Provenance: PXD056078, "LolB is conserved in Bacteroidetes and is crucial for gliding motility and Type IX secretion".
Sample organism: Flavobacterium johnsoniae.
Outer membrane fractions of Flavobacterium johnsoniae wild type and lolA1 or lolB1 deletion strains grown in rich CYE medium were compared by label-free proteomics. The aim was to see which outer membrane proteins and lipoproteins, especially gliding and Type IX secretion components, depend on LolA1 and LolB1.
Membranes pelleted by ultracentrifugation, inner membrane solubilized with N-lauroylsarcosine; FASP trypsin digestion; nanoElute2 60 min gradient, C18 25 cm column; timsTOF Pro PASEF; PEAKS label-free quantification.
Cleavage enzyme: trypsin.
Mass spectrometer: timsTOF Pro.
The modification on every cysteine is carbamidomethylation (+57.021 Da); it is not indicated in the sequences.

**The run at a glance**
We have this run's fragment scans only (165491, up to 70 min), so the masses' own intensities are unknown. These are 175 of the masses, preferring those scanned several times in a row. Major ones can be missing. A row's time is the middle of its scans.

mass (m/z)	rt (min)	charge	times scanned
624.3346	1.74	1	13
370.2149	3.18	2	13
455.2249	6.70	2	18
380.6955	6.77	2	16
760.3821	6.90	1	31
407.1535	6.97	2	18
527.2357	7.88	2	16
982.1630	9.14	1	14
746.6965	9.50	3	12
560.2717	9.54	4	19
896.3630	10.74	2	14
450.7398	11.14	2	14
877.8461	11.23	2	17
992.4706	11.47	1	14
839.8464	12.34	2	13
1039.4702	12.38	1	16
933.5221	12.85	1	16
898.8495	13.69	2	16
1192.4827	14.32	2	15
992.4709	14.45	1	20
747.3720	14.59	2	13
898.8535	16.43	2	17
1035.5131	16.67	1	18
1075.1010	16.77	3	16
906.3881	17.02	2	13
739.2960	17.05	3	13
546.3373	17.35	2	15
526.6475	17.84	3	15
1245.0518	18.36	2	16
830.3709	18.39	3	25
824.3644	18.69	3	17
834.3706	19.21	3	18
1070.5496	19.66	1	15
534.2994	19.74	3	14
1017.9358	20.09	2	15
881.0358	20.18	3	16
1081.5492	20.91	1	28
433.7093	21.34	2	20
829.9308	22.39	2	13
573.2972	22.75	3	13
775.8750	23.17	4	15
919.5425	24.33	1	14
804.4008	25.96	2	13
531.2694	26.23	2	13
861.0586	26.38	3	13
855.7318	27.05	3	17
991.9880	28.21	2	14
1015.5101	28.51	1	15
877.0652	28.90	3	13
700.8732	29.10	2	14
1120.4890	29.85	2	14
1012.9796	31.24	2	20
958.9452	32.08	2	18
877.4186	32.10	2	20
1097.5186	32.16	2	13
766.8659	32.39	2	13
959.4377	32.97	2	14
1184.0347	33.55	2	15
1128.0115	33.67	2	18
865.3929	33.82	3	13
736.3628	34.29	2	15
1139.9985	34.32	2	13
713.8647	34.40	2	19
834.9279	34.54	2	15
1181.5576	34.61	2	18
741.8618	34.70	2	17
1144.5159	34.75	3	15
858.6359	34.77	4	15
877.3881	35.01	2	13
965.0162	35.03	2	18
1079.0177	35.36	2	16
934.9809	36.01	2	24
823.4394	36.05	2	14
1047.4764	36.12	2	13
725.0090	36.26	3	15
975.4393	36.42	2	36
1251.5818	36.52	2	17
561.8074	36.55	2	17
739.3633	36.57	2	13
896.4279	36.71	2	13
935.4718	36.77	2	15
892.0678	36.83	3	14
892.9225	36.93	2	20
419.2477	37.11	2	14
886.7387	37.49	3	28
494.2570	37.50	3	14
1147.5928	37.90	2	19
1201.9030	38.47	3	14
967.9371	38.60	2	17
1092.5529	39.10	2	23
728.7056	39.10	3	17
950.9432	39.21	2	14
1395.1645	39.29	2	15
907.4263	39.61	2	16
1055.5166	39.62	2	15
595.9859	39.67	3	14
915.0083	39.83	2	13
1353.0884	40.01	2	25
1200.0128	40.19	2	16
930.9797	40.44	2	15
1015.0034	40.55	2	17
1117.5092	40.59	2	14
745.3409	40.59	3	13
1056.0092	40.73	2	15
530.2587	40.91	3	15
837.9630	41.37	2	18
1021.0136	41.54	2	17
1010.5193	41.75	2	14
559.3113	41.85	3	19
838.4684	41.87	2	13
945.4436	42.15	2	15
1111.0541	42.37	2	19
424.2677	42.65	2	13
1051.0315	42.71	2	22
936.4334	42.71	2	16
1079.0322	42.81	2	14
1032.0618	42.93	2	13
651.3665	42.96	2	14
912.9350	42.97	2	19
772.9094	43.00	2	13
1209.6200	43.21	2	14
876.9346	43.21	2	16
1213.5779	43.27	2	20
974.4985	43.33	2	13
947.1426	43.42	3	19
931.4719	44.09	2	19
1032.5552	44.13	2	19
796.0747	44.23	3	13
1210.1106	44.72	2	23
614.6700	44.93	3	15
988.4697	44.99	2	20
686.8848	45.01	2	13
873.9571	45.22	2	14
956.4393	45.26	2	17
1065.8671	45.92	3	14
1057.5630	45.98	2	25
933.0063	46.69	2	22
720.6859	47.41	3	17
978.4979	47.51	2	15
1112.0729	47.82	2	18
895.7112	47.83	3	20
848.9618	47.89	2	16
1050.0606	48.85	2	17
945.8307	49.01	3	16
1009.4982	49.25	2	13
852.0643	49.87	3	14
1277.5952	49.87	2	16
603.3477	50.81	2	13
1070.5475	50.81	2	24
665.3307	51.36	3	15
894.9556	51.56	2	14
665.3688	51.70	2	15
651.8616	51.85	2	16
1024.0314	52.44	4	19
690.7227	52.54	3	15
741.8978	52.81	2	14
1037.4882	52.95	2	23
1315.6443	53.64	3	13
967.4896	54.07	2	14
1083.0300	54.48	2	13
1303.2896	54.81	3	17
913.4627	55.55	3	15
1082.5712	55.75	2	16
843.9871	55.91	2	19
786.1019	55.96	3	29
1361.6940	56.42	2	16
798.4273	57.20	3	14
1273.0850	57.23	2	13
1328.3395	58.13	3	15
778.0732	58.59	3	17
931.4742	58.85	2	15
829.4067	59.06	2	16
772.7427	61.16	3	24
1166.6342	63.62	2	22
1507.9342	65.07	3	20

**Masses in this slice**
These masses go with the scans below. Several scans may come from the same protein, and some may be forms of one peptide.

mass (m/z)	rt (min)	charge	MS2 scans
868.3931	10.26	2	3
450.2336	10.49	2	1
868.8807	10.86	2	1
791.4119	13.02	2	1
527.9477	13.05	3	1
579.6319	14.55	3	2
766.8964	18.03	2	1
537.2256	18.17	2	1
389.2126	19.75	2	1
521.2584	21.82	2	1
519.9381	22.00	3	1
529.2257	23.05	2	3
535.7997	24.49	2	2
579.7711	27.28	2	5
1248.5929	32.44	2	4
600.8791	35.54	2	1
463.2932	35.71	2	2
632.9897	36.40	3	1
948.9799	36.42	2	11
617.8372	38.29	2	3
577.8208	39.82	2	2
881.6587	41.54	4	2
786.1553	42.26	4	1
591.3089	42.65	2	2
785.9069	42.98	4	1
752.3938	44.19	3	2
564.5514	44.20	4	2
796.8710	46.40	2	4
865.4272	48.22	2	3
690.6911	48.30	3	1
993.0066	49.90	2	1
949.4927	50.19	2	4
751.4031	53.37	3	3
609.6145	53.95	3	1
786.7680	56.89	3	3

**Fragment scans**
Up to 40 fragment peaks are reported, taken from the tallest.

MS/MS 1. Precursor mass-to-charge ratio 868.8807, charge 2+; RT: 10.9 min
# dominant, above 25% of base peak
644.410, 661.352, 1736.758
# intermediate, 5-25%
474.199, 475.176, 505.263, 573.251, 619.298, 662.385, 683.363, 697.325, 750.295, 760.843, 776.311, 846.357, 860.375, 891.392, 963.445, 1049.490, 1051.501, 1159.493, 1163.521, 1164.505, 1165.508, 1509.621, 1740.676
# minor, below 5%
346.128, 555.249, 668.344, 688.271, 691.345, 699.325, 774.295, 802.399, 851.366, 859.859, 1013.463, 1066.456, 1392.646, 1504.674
Annotation: y5 505.26, y6 +N 619.30, y11 1049.49, y12 +N(+0.98) 1164.51, y14 +EV 1392.65, y15^2 +Q 760.84, b5 573.25, b6 +N(+0.98) 688.27, b8 +SA 846.36, b5-H2O 555.25, parent-NH3^2 860.38, parent 1736.76, y12 iso1 1165.51
Putative IDs:
#1 SEQEVN(+0.98)SASNANAGTEK (0.80)
#2 SEQ(+0.98)EVNSASNANAGTEK (0.10)
Protein: Aminopeptidase N-like protein peptidase family M1 (Fjoh_3437, A5FEB2)

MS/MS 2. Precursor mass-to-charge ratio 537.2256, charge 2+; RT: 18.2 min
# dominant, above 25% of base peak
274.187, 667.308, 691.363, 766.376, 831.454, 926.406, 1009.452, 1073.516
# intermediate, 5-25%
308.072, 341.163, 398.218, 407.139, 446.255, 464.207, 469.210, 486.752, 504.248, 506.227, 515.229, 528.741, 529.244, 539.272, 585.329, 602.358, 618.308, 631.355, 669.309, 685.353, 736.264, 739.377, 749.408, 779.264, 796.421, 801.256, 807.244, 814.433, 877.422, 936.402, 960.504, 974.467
Annotation: y2 +VR 274.19, y4 +DD 504.25, y5 +Y 667.31, y6 +V 766.38, y7 +C 926.41, b2 +M(+15.99)C 308.07, b3 +V 407.14, b6-CH4SO 736.26
Putative IDs:
#1 M(+15.99)CVYDDVR (0.99)
Protein: Aminopeptidase N-like protein peptidase family M1 (Fjoh_3437, A5FEB2)

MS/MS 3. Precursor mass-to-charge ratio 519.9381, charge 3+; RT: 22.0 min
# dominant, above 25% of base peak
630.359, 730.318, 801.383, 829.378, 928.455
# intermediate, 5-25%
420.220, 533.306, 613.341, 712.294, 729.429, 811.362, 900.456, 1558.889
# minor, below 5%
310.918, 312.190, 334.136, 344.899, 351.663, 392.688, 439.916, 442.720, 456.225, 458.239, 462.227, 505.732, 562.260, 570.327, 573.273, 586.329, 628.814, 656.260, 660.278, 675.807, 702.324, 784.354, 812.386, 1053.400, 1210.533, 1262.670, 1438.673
Annotation: y4 420.22, y5 +L 533.31, y6 +P 630.36, y7 +V 729.43, b7 730.32, b8 +V 829.38, b9 +V 928.46, y6-NH3 613.34, b7-H2O 712.29, b8-H2O 811.36, a7 702.32, a8 801.38, a9 900.46, int PLT 312.19
Putative IDs:
#1 EDSRGNAVVPLTGSR (0.90)
Protein: Aminopeptidase N-like protein peptidase family M1 (Fjoh_3437, A5FEB2)

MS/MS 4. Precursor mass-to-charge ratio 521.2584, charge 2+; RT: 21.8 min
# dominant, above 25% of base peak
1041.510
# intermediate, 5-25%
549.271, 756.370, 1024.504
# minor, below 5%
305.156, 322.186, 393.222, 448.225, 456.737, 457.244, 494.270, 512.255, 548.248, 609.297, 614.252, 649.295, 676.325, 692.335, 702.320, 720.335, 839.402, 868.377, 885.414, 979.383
Annotation: y2 +FR 322.19, y3 +A 393.22, y4 +T 494.27, y5 +D 609.30, y5^2 305.16, y6 +F 756.37, y7^2 +R 456.74, b4 548.25, b5 +T 649.30, b6 +A 720.34, y7-NH3^2 448.23, b6-H2O 702.32, a6 692.34, parent-H2O^2 512.26, parent 1041.51
Putative IDs:
#1 ERFDTAFR (0.99)
Protein: Aminopeptidase N-like protein peptidase family M1 (Fjoh_3437, A5FEB2)

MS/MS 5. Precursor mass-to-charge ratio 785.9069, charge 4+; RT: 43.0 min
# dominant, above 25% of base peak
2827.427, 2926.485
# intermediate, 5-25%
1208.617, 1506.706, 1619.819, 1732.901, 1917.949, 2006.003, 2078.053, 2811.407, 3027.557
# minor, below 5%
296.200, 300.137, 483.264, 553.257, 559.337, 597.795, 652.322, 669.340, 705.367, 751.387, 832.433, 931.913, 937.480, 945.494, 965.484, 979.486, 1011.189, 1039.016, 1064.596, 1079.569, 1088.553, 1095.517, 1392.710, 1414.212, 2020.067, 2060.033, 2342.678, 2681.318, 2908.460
Annotation: y4 559.34, y7 +SAD 832.43, y8 +F 979.49, y12 1392.71, y14 +IN 1619.82, y15 +L 1732.90, y18 +SGE 2006.00, y18^3 669.34, y19^2 +A 1039.02, y20^2 +V 1088.55, y26 2827.43, y26^2 1414.21, y27 +V 2926.49, y28 +T 3027.56, b9^2 483.26, b10 +V 1064.60, y19-NH3 2060.03, y20-H2O^2 1079.57, y27-H2O 2908.46, b3-H2O 296.20, int PGNHFV 652.32
Putative IDs:
#1 LTVPGNHFVVASGELINGQEVFSADHFKK (0.90)
Protein: Aminopeptidase N-like protein peptidase family M1 (Fjoh_3437, A5FEB2)

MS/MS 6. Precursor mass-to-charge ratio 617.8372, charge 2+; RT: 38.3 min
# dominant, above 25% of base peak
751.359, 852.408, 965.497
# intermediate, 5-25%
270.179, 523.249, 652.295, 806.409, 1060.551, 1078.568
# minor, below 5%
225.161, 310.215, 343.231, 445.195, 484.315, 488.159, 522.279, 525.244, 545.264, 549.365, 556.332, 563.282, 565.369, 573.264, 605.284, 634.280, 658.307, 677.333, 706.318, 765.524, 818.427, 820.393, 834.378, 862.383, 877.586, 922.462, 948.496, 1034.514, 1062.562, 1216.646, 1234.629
Annotation: y4 523.25, y5 +E 652.30, y6 +V 751.36, y7 +T 852.41, y8 +I 965.50, y9 +I 1078.57, b3 +GVI 270.18, b5 +IT 484.32, y5-H2O 634.28, y9-H2O 1060.55, b6-H2O 565.37
Putative IDs:
#1 GVIITVENFDK (0.99)
Protein: Aminopeptidase N-like protein peptidase family M1 (Fjoh_3437, A5FEB2)

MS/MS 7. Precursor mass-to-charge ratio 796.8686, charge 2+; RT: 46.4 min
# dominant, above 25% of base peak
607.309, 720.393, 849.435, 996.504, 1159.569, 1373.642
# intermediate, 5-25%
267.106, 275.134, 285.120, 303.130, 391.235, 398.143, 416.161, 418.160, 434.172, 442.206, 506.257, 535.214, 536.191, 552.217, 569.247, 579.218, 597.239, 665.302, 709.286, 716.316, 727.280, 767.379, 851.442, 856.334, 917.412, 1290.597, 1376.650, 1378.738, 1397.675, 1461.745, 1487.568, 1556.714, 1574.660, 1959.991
Annotation: y3 +FPK 391.24, y4 +D 506.26, y5 +T 607.31, y6 +I 720.39, y7 +E 849.44, y8 +F 996.50, y9 +Y 1159.57, y10 +M 1290.60, b3 +NST 303.13, b4 +M 434.17, b5 +Y 597.24, y11-H2O 1373.64, b3-H2O 285.12, b4-H2O 416.16, b5-H2O 579.22, b6-NH3 727.28, a3 275.13
Putative IDs:
#1 NSTMYFEITDFPK (0.99)
Protein: Aminopeptidase N-like protein peptidase family M1 (Fjoh_3437, A5FEB2)

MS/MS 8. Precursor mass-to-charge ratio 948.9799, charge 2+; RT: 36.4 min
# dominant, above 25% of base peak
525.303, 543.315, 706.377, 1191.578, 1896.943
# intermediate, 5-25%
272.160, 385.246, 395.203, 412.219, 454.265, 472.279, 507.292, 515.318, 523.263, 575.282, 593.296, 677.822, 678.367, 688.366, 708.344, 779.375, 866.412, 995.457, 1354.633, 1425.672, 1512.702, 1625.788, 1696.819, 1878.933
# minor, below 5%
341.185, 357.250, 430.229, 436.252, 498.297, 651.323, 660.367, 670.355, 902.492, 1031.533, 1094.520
Annotation: y3 +YGR 395.20, y5 +GA 523.26, y6 +Q 651.32, y7 +G 708.34, y8 +A 779.38, y9 +S 866.41, y10 +E 995.46, y11 +V 1094.52, y12 +P 1191.58, y13 +Y 1354.63, y13^2 677.82, y14 +A 1425.67, y15 +S 1512.70, y16 +L 1625.79, y17 +A 1696.82, b3 +SLA 272.16, b4 +L 385.25, b5 +S 472.28, b6 +A 543.32, b7 +Y 706.38, b9 +PV 902.49, b10 +E 1031.53, b5-H2O 454.27, b6-H2O 525.30, b7-H2O 688.37, a4 357.25, a6 515.32, parent 1896.94
Putative IDs:
#1 SLALSAYPVESAGQGAYGR (0.95)
Protein: Aminopeptidase N-like protein peptidase family M1 (Fjoh_3437, A5FEB2)

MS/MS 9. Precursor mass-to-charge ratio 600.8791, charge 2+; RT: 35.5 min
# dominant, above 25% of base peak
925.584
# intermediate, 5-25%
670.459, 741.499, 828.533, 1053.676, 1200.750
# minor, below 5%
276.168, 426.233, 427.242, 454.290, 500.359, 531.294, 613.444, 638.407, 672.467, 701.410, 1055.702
Annotation: y4 500.36, y5 +L 613.44, y6 +G 670.46, y7 +A 741.50, y8 +S 828.53, y9 +P 925.58, y10 +K 1053.68, b2 +FK 276.17, b5 +PSA 531.29, b7 +GL 701.41, y9-H2O^2 454.29, parent 1200.75, int PSAGL 426.23
Putative IDs:
#1 FKPSAGLVILR (0.99)
Protein: Aminopeptidase N-like protein peptidase family M1 (Fjoh_3437, A5FEB2)

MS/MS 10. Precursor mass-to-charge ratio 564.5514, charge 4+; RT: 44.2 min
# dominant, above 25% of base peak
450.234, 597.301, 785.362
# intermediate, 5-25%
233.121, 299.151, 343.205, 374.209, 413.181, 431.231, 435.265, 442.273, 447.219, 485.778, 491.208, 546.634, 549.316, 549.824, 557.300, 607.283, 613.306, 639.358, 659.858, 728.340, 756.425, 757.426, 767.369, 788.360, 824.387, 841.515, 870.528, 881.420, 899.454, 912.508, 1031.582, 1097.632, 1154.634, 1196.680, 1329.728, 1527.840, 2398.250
Annotation: y4 450.23, y5 +F 597.30, y5^2 299.15, y6 +M 728.34, y7 +G 785.36, b7 756.43, b8^2 +I 435.27, b10 +LD 1097.63, b10^2 549.32, b14 1527.84, y8-NH3 881.42, b6-H2O 639.36, int PYL 374.21, int PYLG 431.23
Putative IDs:
#1 GKVEKDVILDPYLGMFSTSR (0.90)
Protein: Aminopeptidase N-like protein peptidase family M1 (Fjoh_3437, A5FEB2)

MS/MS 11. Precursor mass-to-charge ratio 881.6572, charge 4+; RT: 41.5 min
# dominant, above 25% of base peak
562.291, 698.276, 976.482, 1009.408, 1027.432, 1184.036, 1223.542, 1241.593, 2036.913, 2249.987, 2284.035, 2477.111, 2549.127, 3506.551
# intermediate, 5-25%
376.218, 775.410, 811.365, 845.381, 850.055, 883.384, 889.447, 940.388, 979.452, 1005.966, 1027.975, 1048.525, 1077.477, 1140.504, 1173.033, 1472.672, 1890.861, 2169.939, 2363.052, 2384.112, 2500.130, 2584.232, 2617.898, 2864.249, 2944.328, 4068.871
Annotation: y4 376.22, y5 +W 562.29, y7 +NV 775.41, y8 +N 889.45, y9 +S 976.48, y18^2 979.45, y19^2 +P 1027.98, y20 +D 2169.94, y22 +TL 2384.11, y24 +SI 2584.23, b6 698.28, b7 +I 811.37, b8 +E 940.39, b9 +S 1027.43, b10 +I 1140.50, b18 2036.91, b21 +PDN 2363.05, b22 +N 2477.11, b23^3 +A 850.06, y22-NH3^2 1184.04, b9-H2O 1009.41, b11-H2O 1223.54, b21-H2O^2 1173.03, b27-H2O 2944.33, b27-H2O^2 1472.67
Putative IDs:
#1 HNSTEEIESITLDPDHAFPDNNASNNVWTAGK (0.99)
Protein: Aminopeptidase N-like protein peptidase family M1 (Fjoh_3437, A5FEB2)

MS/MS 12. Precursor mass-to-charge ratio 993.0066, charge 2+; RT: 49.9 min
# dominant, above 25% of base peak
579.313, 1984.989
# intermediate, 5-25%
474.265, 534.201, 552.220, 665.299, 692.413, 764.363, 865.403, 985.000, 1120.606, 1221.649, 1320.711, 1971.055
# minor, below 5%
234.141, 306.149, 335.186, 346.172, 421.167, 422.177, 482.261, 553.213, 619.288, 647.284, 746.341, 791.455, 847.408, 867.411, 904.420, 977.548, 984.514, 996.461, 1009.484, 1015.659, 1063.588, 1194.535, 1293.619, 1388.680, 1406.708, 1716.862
Annotation: y2 +KS 234.14, y3 +T 335.19, y4 +F 482.26, y5 +P 579.31, y7 +VI 791.46, y10 +SGQ 1063.59, y11 +G 1120.61, y12 +T 1221.65, y13 +V 1320.71, b3 +TGF 306.15, b4 +D 421.17, b5 +M 552.22, b6 +I 665.30, b7 +V 764.36, b8 +T 865.40, b10 +GS 1009.48, b12 +GQ 1194.54, b13 +V 1293.62, b14 +I 1406.71, b5-H2O 534.20, b6-H2O 647.28, b7-H2O 746.34, b8-H2O 847.41, b9-H2O 904.42, b14-H2O 1388.68
Putative IDs:
#1 TGFDMIVTGSGQVIPFTKS (0.99)
Protein: Aminopeptidase N-like protein peptidase family M1 (Fjoh_3437, A5FEB2)

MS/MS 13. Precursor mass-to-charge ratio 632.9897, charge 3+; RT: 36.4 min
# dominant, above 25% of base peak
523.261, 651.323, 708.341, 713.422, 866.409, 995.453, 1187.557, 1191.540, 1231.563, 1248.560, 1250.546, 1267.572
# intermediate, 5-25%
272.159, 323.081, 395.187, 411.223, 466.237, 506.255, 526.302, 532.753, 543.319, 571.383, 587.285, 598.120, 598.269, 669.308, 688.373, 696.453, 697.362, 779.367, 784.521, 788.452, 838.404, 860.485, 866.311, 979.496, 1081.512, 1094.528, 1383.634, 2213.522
The same neutral mass as scan 8, at another charge and at about the same time. The peaks in common include that scan's b6, y5, y6, y7, y8, y9, y10 and y11.
Annotation: y4 466.24, y5 +G 523.26, y6 +Q 651.32, y7 +G 708.34, y8 +A 779.37, y9 +S 866.41, y10 +E 995.45, y11 +V 1094.53, b3 +SLA 272.16, b6 +LSA 543.32, y12-H2O^2 587.29, y13-NH3^2 669.31, b7-H2O 688.37
Putative IDs:
#1 SLALSAYPVESAGQGAYGR (0.98)
Protein: Aminopeptidase N-like protein peptidase family M1 (Fjoh_3437, A5FEB2)

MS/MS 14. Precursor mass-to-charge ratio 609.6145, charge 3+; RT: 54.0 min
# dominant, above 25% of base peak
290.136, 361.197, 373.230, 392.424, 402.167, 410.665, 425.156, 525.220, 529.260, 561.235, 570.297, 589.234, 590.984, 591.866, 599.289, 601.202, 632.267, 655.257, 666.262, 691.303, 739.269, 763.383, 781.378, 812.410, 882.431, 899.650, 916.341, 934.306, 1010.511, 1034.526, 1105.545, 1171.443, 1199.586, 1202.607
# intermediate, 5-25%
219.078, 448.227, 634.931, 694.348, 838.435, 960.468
Annotation: y2 +WR 361.20, y4 +WF 694.35, y5 +S 781.38, b2 +SM 219.08, b5 +ENV 561.24, b6 +A 632.27, b9-NH3 916.34
Putative IDs:
#1 SMENVAGEDLSWFWR (0.90)
Protein: Aminopeptidase N-like protein peptidase family M1 (Fjoh_3437, A5FEB2)

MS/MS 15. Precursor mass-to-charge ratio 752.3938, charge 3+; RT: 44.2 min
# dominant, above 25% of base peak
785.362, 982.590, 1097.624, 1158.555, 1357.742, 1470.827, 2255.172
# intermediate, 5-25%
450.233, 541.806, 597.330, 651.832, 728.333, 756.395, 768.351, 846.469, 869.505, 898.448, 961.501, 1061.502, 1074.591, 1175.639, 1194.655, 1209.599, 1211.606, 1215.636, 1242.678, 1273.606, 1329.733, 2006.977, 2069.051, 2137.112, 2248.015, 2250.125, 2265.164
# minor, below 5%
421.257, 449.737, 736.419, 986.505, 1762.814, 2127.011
The same neutral mass as scan 10, in a different charge state and at about the same time. Shared peaks include scan 10's b10, y4, y6 and y7.
Annotation: y4 450.23, y6 +MF 728.33, y7 +G 785.36, y8 +L 898.45, y9 +Y 1061.50, y10 +P 1158.56, y11 +D 1273.61, b8 869.51, b9 +L 982.59, b10 +D 1097.62, b11 +P 1194.66, b12 +Y 1357.74, b13 +L 1470.83, parent 2255.17
Putative IDs:
#1 GKVEKDVILDPYLGMFSTSR (0.90)
Protein: Aminopeptidase N-like protein peptidase family M1 (Fjoh_3437, A5FEB2)

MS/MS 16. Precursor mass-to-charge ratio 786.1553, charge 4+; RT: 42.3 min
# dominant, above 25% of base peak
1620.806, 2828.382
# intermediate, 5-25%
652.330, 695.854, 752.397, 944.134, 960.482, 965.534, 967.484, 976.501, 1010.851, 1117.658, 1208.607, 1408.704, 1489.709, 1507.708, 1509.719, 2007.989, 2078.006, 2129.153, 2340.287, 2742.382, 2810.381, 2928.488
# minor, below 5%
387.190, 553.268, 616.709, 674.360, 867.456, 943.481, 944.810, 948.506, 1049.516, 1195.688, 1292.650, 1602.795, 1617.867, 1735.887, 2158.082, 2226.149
Annotation: y5 674.36, y13 1507.71, y14 +I 1620.81, y15^2 +L 867.46, y17^2 +GE 960.48, y19 +AS 2078.01, y26 2828.38, y26^3 943.48, y27^3 +V 976.50, b9 965.53, b14 1408.70, y13-H2O 1489.71, y14-H2O 1602.80, y26-H2O 2810.38, b9-NH3 948.51, b14-H2O^2 695.85, b15-H2O^2 752.40, b16-NH3 1617.87, int SGEL 387.19
Putative IDs:
#1 LTVPGNHFVVASGELIN(+0.98)GQEVFSADHFKK (0.60)
Protein: Aminopeptidase N-like protein peptidase family M1 (Fjoh_3437, A5FEB2), if the peptide is right

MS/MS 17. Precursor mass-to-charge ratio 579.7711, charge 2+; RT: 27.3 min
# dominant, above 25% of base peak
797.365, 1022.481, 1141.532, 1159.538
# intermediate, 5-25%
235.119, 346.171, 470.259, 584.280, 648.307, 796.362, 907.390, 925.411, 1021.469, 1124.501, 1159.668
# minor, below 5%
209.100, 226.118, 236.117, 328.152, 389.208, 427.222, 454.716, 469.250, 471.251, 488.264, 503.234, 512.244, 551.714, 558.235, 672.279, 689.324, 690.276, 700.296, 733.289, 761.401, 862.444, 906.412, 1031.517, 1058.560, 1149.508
Annotation: y3 +FFR 469.25, y4 +D 584.28, y6 +PD 796.36, y8 +PQ 1021.47, b2 +HP 235.12, b6 690.28, y7-H2O 906.41, y7-NH3 907.39, b5-NH3 558.24, b6-H2O 672.28
Putative IDs:
#1 HPQPDDFFR (0.99)
Protein: Aminopeptidase N-like protein peptidase family M1 (Fjoh_3437, A5FEB2)

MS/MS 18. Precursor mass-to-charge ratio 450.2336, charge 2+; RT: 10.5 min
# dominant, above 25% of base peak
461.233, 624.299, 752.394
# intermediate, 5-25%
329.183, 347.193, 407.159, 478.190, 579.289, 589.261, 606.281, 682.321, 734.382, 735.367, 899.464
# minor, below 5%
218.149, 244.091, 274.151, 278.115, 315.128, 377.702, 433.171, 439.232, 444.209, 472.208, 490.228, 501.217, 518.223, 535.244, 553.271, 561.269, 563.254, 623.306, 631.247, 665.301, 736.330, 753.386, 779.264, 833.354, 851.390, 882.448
Annotation: y2 +AK 218.15, y3 +E 347.19, y4 +N 461.23, y5 +Y 624.30, y6 +K 752.39, b3 +FKY 439.23, b4 +N 553.27, b5 +E 682.32, y3-H2O 329.18, y4-NH3 444.21, y5-H2O 606.28, y6-H2O 734.38, y6-NH3 735.37, b5-NH3 665.30, b6-NH3 736.33, parent 899.46, int NE 244.09, int YN 278.12, int NEA 315.13, int YNEA 478.19
Putative IDs:
#1 FKYNEAK (0.99)
Protein: Aminopeptidase N-like protein peptidase family M1 (Fjoh_3437, A5FEB2)

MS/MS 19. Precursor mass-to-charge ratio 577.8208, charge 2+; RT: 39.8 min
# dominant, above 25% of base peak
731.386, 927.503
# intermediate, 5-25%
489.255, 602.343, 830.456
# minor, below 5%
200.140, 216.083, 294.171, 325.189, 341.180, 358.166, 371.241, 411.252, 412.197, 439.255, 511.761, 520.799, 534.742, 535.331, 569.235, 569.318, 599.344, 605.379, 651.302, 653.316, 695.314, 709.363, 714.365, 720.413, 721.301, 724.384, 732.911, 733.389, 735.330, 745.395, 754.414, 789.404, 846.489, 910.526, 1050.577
Annotation: y3 +WQR 489.26, y4 +I 602.34, y5 +E 731.39, y6 +V 830.46, y7 +P 927.50, y8^2 +L 520.80, b3 +NLP 325.19, y5-NH3 714.37, a2 200.14, int LPVE 439.26
Putative IDs:
#1 NLPVEIWQR (0.99)
Protein: Aminopeptidase N-like protein peptidase family M1 (Fjoh_3437, A5FEB2)

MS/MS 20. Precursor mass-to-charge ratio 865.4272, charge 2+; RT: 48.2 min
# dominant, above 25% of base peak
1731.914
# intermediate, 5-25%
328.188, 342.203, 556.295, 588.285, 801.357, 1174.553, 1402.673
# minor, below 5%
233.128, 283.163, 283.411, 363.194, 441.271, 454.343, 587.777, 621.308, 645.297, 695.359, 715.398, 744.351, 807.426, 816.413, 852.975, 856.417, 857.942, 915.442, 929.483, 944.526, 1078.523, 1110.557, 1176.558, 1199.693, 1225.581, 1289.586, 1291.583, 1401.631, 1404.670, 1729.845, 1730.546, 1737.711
Annotation: y3 +TSR 363.19, y7 801.36, y10 +PYL 1174.55, y10^2 587.78, y11 +D 1289.59, y11^2 645.30, y12 +L 1402.67, b3 +DVI 328.19, b4 +L 441.27, b5 +D 556.30, b7 +PY 816.41, b8 +L 929.48, y10-CH4SO 1110.56, y11-CH4SO 1225.58, parent-H2O^2 856.42, parent 1729.85, int ILD 342.20
Putative IDs:
#1 DVILDPYLGM(+15.99)FSTSR (0.90)
Protein: Aminopeptidase N-like protein peptidase family M1 (Fjoh_3437, A5FEB2)

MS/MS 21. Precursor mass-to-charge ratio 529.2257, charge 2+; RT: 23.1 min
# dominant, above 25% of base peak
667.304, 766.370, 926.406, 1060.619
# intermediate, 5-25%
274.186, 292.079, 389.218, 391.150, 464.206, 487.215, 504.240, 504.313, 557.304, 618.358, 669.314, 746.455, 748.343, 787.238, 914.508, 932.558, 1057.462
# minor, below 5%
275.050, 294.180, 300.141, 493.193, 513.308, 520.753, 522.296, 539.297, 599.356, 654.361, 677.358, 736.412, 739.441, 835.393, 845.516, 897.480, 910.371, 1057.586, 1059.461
Relative to scan 2, this peptide measures about 16.00 Da lighter. Shared peaks include scan 2's y2, y4, y5, y6 and y7. Shifted by that mass: that scan's b2 to 292.08, b3 to 391.15.
Annotation: y2 +VR 274.19, y3 +D 389.22, y4 +D 504.24, y5 +Y 667.30, y6 +V 766.37, y7 +C 926.41, b2 +MC 292.08, b3 +V 391.15, y4-NH3 487.22, int VYDD 493.19
Putative IDs:
#1 MCVYDDVR (0.99)
Protein: Aminopeptidase N-like protein peptidase family M1 (Fjoh_3437, A5FEB2)

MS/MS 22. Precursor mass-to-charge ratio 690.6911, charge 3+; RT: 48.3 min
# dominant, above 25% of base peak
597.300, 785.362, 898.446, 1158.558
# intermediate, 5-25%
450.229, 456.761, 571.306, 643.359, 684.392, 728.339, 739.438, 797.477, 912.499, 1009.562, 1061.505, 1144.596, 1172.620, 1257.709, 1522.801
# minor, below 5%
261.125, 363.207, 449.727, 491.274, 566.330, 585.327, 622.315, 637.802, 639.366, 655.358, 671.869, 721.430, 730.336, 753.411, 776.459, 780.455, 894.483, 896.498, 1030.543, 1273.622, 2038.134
Relative to scan 15, this peptide measures about 185.11 Da lighter. Shared peaks include that scan's y4, y6, y7, y8, y9 and y10. Moved by the same mass: that scan's b8 to 684.39 (b6 here), b9 to 797.48 (b7 here), b10 to 912.50 (b8 here), b11 to 1009.56 (b9 here), b12 to 1172.62 (b10 here).
Annotation: y4 450.23, y5 +F 597.30, y6 +M 728.34, y7 +G 785.36, y8 +L 898.45, y8^2 449.73, y9 +Y 1061.51, y10 +P 1158.56, b5 571.31, b6 +I 684.39, b7 +L 797.48, b8 +D 912.50, b8^2 456.76, b9 +P 1009.56, b10 +Y 1172.62, b11^2 +L 643.36, b12^2 +G 671.87, b7-NH3 780.46, b8-H2O 894.48, int PY 261.13
Putative IDs:
#1 VEKDVILDPYLGMFSTSR (0.99)
Protein: Aminopeptidase N-like protein peptidase family M1 (Fjoh_3437, A5FEB2)

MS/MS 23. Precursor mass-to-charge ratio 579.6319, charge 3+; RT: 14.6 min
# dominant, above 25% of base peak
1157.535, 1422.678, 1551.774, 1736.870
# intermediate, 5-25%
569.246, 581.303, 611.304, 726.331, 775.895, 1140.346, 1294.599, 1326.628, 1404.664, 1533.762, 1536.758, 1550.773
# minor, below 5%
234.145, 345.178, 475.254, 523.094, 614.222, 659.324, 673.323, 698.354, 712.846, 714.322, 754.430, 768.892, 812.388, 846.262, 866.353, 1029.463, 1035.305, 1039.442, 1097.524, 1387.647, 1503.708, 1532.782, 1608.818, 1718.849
Annotation: y2 +SK 234.15, y5 +TFE 611.30, y6 +D 726.33, y12 1422.68, y13 +K 1550.77, y13^2 775.90, y3-H2O 345.18, y12-H2O 1404.66, parent 1736.87
Putative IDs:
#1 SVKPVENEKDTFESK (0.90)
Protein: Aminopeptidase N-like protein peptidase family M1 (Fjoh_3437, A5FEB2)

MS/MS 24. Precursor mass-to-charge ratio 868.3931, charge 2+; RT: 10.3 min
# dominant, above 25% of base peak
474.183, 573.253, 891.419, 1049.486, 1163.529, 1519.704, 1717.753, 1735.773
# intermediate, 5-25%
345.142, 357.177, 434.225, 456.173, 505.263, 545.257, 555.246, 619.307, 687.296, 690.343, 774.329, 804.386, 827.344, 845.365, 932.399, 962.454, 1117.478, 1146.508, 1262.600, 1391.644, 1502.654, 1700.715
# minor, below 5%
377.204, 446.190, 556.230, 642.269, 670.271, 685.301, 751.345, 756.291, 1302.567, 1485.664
Annotation: y3 +TEK 377.20, y4 +G 434.23, y5 +A 505.26, y6 +N 619.31, y7 +A 690.34, y8 +N 804.39, y9 +S 891.42, y10 +A 962.45, y11 +S 1049.49, y12 +N 1163.53, y13 +V 1262.60, y14 +E 1391.64, y15 +Q 1519.70, b3 +SEQ 345.14, b4 +E 474.18, b5 +V 573.25, b6 +N 687.30, b7 +S 774.33, b8 +A 845.37, b9 +S 932.40, b11 +NA 1117.48, b13 +NA 1302.57, y12-NH3 1146.51, y15-H2O^2 751.35, b4-H2O 456.17, b5-H2O 555.25, b5-NH3 556.23, b6-NH3 670.27, a4 446.19, a5 545.26, parent 1735.77, int QEV 357.18
Putative IDs:
#1 SEQEVNSASNANAGTEK (0.99)
Protein: Aminopeptidase N-like protein peptidase family M1 (Fjoh_3437, A5FEB2)

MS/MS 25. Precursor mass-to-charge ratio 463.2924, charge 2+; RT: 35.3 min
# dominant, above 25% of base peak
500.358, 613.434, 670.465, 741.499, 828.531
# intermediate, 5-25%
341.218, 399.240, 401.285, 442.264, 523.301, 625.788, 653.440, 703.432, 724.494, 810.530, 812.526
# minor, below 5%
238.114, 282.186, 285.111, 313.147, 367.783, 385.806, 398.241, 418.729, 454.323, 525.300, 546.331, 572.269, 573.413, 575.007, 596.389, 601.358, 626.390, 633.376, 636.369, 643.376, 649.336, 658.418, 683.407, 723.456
Relative to scan 9, this peptide measures about 275.17 Da lighter. Shared peaks include scan 9's y4, y5, y6, y7 and y8.
Annotation: y3 +ILR 401.29, y4 +V 500.36, y5 +L 613.43, y6 +G 670.47, y7 +A 741.50, y8 +S 828.53, b4 313.15, b6 +LV 525.30, y6-NH3 653.44, y8-H2O 810.53, b3-H2O 238.11, int AGLV 341.22
Putative IDs:
#1 PSAGLVILR (0.99)
Protein: Aminopeptidase N-like protein peptidase family M1 (Fjoh_3437, A5FEB2)

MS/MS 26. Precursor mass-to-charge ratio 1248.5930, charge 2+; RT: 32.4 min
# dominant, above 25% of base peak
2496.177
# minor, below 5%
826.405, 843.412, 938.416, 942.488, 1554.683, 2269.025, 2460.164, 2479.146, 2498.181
Annotation: y8 938.42, y14 1554.68, y21 2269.03, b8 843.41, b9 +V 942.49, b8-NH3 826.41
Putative IDs:
#1 LNGTTNEIVGTDEITYTNNSPDK (0.60)
Protein: Aminopeptidase N-like protein peptidase family M1 (Fjoh_3437, A5FEB2), if the peptide is right

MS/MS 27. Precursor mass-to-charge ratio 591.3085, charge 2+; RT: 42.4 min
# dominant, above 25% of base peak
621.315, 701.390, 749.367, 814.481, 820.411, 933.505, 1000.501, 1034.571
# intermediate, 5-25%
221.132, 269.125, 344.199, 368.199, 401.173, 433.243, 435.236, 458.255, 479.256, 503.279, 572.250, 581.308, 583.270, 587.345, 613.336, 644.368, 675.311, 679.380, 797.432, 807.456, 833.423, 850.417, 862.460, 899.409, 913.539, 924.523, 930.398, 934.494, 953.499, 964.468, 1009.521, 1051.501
Annotation: y3 +YPR 435.24, y4 +W 621.32, y5 +Q 749.37, y6 +A 820.41, y7 +I 933.51, b4 433.24, b3-H2O 344.20, a2 221.13
Putative IDs:
#1 FTIAQWYPR (0.99)
Protein: Aminopeptidase N-like protein peptidase family M1 (Fjoh_3437, A5FEB2)

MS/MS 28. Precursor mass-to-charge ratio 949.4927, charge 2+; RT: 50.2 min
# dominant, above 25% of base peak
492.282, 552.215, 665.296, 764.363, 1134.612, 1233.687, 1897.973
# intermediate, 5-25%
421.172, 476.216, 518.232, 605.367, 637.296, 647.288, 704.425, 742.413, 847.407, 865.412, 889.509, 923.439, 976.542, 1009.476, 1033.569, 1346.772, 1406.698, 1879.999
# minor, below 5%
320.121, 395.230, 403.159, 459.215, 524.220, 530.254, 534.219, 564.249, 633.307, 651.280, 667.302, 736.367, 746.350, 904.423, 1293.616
Compared with scan 12, the neutral mass is about 87.03 Da lighter. The peaks in common include that scan's b4, b5, b6, b7, b8, b10, b13 and b14. Shifted by that mass: scan 12's y4 to 395.23 (y3 here), y5 to 492.28 (y4 here), y7 to 704.43 (y6 here), y10 to 976.54 (y9 here), y11 to 1033.57 (y10 here).
Annotation: y3 +FTK 395.23, y4 +P 492.28, y5 +I 605.37, y6 +V 704.43, y8 +GQ 889.51, y9 +S 976.54, y10 +G 1033.57, y11 +T 1134.61, y12 +V 1233.69, y13 +I 1346.77, b4 421.17, b5 +M 552.22, b6 +I 665.30, b7 +V 764.36, b8 +T 865.41, b10 +GS 1009.48, b13 +GQV 1293.62, b14 +I 1406.70, b4-H2O 403.16, b6-H2O 647.29, b7-H2O 746.35, b8-H2O 847.41, b9-H2O 904.42, a5 524.22, a7 736.37, parent 1897.97
Putative IDs:
#1 TGFDMIVTGSGQVIPFTK (0.99)
Protein: Aminopeptidase N-like protein peptidase family M1 (Fjoh_3437, A5FEB2)

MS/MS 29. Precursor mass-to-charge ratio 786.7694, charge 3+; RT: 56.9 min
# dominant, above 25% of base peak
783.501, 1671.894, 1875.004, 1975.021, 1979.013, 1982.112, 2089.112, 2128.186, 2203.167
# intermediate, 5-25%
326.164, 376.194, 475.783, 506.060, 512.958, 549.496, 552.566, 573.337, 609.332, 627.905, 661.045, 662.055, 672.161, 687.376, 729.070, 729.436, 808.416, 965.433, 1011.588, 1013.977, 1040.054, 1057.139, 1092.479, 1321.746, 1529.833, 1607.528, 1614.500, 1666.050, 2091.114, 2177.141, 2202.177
Against scan 6, the neutral mass is about 1123.63 Da heavier. Moved by the same mass: scan 6's y6 to 1875.00 (y16 here), y8 to 2089.11 (y18 here), y9 to 2202.18 (y19 here).
Annotation: y7 783.50, y9 +PM 1011.59, y16 1875.00, y18 +IT 2089.11, y19 +I 2202.18, y19 iso1 2203.17
Putative IDs:
#1 GVIITVENFDKMPMPIVLDVK (0.90)
Protein: Aminopeptidase N-like protein peptidase family M1 (Fjoh_3437, A5FEB2)

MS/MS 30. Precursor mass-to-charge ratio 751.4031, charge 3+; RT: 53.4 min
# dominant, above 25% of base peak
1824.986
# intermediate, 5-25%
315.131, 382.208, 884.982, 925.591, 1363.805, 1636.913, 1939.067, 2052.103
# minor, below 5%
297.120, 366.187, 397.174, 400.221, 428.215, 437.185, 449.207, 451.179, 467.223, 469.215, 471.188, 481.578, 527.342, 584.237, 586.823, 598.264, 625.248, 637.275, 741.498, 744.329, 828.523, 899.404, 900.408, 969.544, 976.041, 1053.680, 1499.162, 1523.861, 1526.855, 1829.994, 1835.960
Against scan 9, this peptide measures about 1051.44 Da heavier. The peaks in common include scan 9's y7, y8, y9 and y10.
Annotation: y7 741.50, y8 +S 828.52, y9 +P 925.59, y10 +K 1053.68, y10^2 527.34, y12 +YF 1363.81, y13 +C 1523.86, y14 +L 1636.91, y16 +GM 1824.99, y17^2 +I 969.54, y18 +N 2052.10, b3 +EAN 315.13, b4 +I 428.22, b3-H2O 297.12, b5-H2O 467.22, b6-H2O 598.26, a4 400.22, int LCY 437.19
Putative IDs:
#1 EANIGMLCYFKPSAGLVILR (0.99)
Protein: Aminopeptidase N-like protein peptidase family M1 (Fjoh_3437, A5FEB2)

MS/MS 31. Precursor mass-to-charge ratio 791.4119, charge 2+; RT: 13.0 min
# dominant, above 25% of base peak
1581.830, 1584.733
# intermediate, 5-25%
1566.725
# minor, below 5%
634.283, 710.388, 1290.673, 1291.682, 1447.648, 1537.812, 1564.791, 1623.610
Annotation: y12 1290.67, parent 1581.83, y12 iso1 1291.68
Putative IDs:
#1 YKDAANSDKTVTIR (0.60)
Protein: Aminopeptidase N-like protein peptidase family M1 (Fjoh_3437, A5FEB2), if the peptide is right

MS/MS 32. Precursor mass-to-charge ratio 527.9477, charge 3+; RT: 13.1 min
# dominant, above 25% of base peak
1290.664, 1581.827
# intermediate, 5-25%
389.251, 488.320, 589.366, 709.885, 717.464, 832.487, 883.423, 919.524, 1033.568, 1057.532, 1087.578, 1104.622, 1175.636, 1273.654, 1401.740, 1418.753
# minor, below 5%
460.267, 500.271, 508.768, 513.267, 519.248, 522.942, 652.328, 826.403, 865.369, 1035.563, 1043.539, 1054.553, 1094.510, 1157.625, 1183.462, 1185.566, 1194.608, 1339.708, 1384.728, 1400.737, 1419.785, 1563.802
Annotation: y3 +TIR 389.25, y4 +V 488.32, y5 +T 589.37, y6 +K 717.46, y7 +D 832.49, y8 +S 919.52, y8^2 460.27, y9 +N 1033.57, y11 +AA 1175.64, y12 +D 1290.66, y13 +K 1418.75, y13^2 709.89, b8 865.37, b10 +KT 1094.51, y9-NH3^2 508.77, y10-NH3 1087.58, y11-H2O 1157.63, y12-NH3 1273.65, y13-H2O 1400.74, y13-NH3 1401.74, parent 1581.83
Putative IDs:
#1 YKDAANSDKTVTIR (0.99)
Protein: Aminopeptidase N-like protein peptidase family M1 (Fjoh_3437, A5FEB2)

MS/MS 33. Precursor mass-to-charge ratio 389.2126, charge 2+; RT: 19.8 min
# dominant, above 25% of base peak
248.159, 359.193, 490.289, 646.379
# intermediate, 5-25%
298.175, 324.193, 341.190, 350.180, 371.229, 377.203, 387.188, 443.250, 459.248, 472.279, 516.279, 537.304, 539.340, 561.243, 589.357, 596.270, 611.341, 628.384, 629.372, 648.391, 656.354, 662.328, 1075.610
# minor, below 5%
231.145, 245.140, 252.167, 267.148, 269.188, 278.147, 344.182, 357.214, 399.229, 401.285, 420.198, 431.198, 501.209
Annotation: y2 +TK 248.16, y3 +E 377.20, y4 +L 490.29, y5 +V 589.36, y6 +G 646.38, y3-H2O 359.19, y4-H2O 472.28, int LET 344.18, int VLET 443.25
Putative IDs:
#1 MGVLETK (0.99)
Protein: Aminopeptidase N-like protein peptidase family M1 (Fjoh_3437, A5FEB2)

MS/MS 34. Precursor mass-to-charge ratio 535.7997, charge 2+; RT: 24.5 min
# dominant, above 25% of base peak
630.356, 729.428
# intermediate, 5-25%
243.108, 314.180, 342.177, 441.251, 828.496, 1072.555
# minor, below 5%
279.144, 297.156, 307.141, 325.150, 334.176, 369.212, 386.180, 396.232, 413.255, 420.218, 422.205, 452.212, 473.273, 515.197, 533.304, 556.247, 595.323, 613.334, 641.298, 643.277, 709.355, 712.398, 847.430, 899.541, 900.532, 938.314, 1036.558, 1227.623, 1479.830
Relative to scan 3, this peptide measures about 487.21 Da lighter. The peaks in common include that scan's y4, y5, y6 and y7. Shifted by that mass: that scan's b7 to 243.11 (b3 here), b8 to 342.18 (b4 here), b9 to 441.25 (b5 here).
Annotation: y4 420.22, y5 +L 533.30, y6 +P 630.36, y7 +V 729.43, y8 +V 828.50, y9 +A 899.54, b3 +GNA 243.11, b4 +V 342.18, b5 +V 441.25, y6-NH3 613.33, y7-NH3 712.40, b4-NH3 325.15, a4 314.18, int PLTG 369.21
Putative IDs:
#1 GNAVVPLTGSR (0.99)
Protein: Aminopeptidase N-like protein peptidase family M1 (Fjoh_3437, A5FEB2)

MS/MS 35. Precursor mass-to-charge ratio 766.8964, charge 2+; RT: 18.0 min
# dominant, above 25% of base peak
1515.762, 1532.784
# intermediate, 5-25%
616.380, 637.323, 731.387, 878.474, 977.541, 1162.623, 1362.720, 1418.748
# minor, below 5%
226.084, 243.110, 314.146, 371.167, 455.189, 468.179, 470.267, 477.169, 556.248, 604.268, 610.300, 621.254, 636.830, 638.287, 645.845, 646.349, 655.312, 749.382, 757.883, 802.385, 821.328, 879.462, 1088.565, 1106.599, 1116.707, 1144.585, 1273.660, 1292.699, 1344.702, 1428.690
Annotation: y6 616.38, y8 +FD 878.47, y9 +V 977.54, y11 +GQ 1162.62, y12^2 +Q 645.85, y14 +GA 1418.75, b3 +NGA 243.11, b4 +Q 371.17, b6 +GQ 556.25, b7 +V 655.31, b8 +F 802.39, y10-NH3 1088.57, y12-NH3 1273.66, y13-NH3 1344.70, b3-NH3 226.08, b7-NH3 638.29, parent-H2O^2 757.88, parent 1532.78, int QGQ 314.15
Putative IDs:
#1 NGAQGQVFDGGNKIK (0.99)
Protein: Aminopeptidase N-like protein peptidase family M1 (Fjoh_3437, A5FEB2)

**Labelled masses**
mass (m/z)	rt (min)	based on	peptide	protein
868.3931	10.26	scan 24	SEQEVNSASNANAGTEK	Aminopeptidase N-like protein peptidase family M1 (A5FEB2)
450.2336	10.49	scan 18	FKYNEAK	Aminopeptidase N-like protein peptidase family M1 (A5FEB2)
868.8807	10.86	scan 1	SEQEVN(+0.98)SASNANAGTEK (site uncertain)	Aminopeptidase N-like protein peptidase family M1 (A5FEB2)
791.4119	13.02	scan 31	YKDAANSDKTVTIR (uncertain)	Aminopeptidase N-like protein peptidase family M1 (A5FEB2), if the peptide is right
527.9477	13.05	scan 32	YKDAANSDKTVTIR	Aminopeptidase N-like protein peptidase family M1 (A5FEB2)
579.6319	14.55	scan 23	SVKPVENEKDTFESK	Aminopeptidase N-like protein peptidase family M1 (A5FEB2)
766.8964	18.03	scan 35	NGAQGQVFDGGNKIK	Aminopeptidase N-like protein peptidase family M1 (A5FEB2)
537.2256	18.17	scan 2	M(+15.99)CVYDDVR	Aminopeptidase N-like protein peptidase family M1 (A5FEB2)
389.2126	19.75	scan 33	MGVLETK	Aminopeptidase N-like protein peptidase family M1 (A5FEB2)
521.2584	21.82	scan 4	ERFDTAFR	Aminopeptidase N-like protein peptidase family M1 (A5FEB2)
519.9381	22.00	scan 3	EDSRGNAVVPLTGSR	Aminopeptidase N-like protein peptidase family M1 (A5FEB2)
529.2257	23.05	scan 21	MCVYDDVR	Aminopeptidase N-like protein peptidase family M1 (A5FEB2)
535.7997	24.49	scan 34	GNAVVPLTGSR	Aminopeptidase N-like protein peptidase family M1 (A5FEB2)
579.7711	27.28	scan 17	HPQPDDFFR	Aminopeptidase N-like protein peptidase family M1 (A5FEB2)
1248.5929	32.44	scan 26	LNGTTNEIVGTDEITYTNNSPDK (uncertain)	Aminopeptidase N-like protein peptidase family M1 (A5FEB2), if the peptide is right
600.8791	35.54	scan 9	FKPSAGLVILR	Aminopeptidase N-like protein peptidase family M1 (A5FEB2)
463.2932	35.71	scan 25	PSAGLVILR	Aminopeptidase N-like protein peptidase family M1 (A5FEB2)
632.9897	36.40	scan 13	SLALSAYPVESAGQGAYGR	Aminopeptidase N-like protein peptidase family M1 (A5FEB2)
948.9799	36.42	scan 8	SLALSAYPVESAGQGAYGR	Aminopeptidase N-like protein peptidase family M1 (A5FEB2)
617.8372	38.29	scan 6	GVIITVENFDK	Aminopeptidase N-like protein peptidase family M1 (A5FEB2)
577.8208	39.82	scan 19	NLPVEIWQR	Aminopeptidase N-like protein peptidase family M1 (A5FEB2)
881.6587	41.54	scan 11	HNSTEEIESITLDPDHAFPDNNASNNVWTAGK	Aminopeptidase N-like protein peptidase family M1 (A5FEB2)
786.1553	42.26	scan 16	LTVPGNHFVVASGELIN(+0.98)GQEVFSADHFKK (uncertain)	Aminopeptidase N-like protein peptidase family M1 (A5FEB2), if the peptide is right
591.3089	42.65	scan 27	FTIAQWYPR	Aminopeptidase N-like protein peptidase family M1 (A5FEB2)
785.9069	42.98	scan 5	LTVPGNHFVVASGELINGQEVFSADHFKK	Aminopeptidase N-like protein peptidase family M1 (A5FEB2)
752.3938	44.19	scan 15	GKVEKDVILDPYLGMFSTSR	Aminopeptidase N-like protein peptidase family M1 (A5FEB2)
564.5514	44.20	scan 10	GKVEKDVILDPYLGMFSTSR	Aminopeptidase N-like protein peptidase family M1 (A5FEB2)
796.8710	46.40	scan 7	NSTMYFEITDFPK	Aminopeptidase N-like protein peptidase family M1 (A5FEB2)
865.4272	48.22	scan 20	DVILDPYLGM(+15.99)FSTSR	Aminopeptidase N-like protein peptidase family M1 (A5FEB2)
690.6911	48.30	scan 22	VEKDVILDPYLGMFSTSR	Aminopeptidase N-like protein peptidase family M1 (A5FEB2)
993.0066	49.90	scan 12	TGFDMIVTGSGQVIPFTKS	Aminopeptidase N-like protein peptidase family M1 (A5FEB2)
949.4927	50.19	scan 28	TGFDMIVTGSGQVIPFTK	Aminopeptidase N-like protein peptidase family M1 (A5FEB2)
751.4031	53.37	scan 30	EANIGMLCYFKPSAGLVILR	Aminopeptidase N-like protein peptidase family M1 (A5FEB2)
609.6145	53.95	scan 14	SMENVAGEDLSWFWR	Aminopeptidase N-like protein peptidase family M1 (A5FEB2)
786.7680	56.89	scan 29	GVIITVENFDKMPMPIVLDVK	Aminopeptidase N-like protein peptidase family M1 (A5FEB2)

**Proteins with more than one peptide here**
- Scans 1, 2, 3, 4, 5, 6, 7, 8, 9, 10, 11, 12, 13, 14, 15, 17, 18, 19, 20, 21, 22, 23, 24, 25, 27, 28, 29, 30, 32, 33, 34 and 35: 28 peptides of Aminopeptidase N-like protein peptidase family M1 (Fjoh_3437, A5FEB2). These scans cover residues 117-146, 204-210, 215-231, 255-314, 349-367, 497-516, 523-530, 540-563, 589-609, 619-627, 635-686, 697-709, 711-725 and 731-756 of its 756 residues. Scans 16, 26 and 31 may belong here too.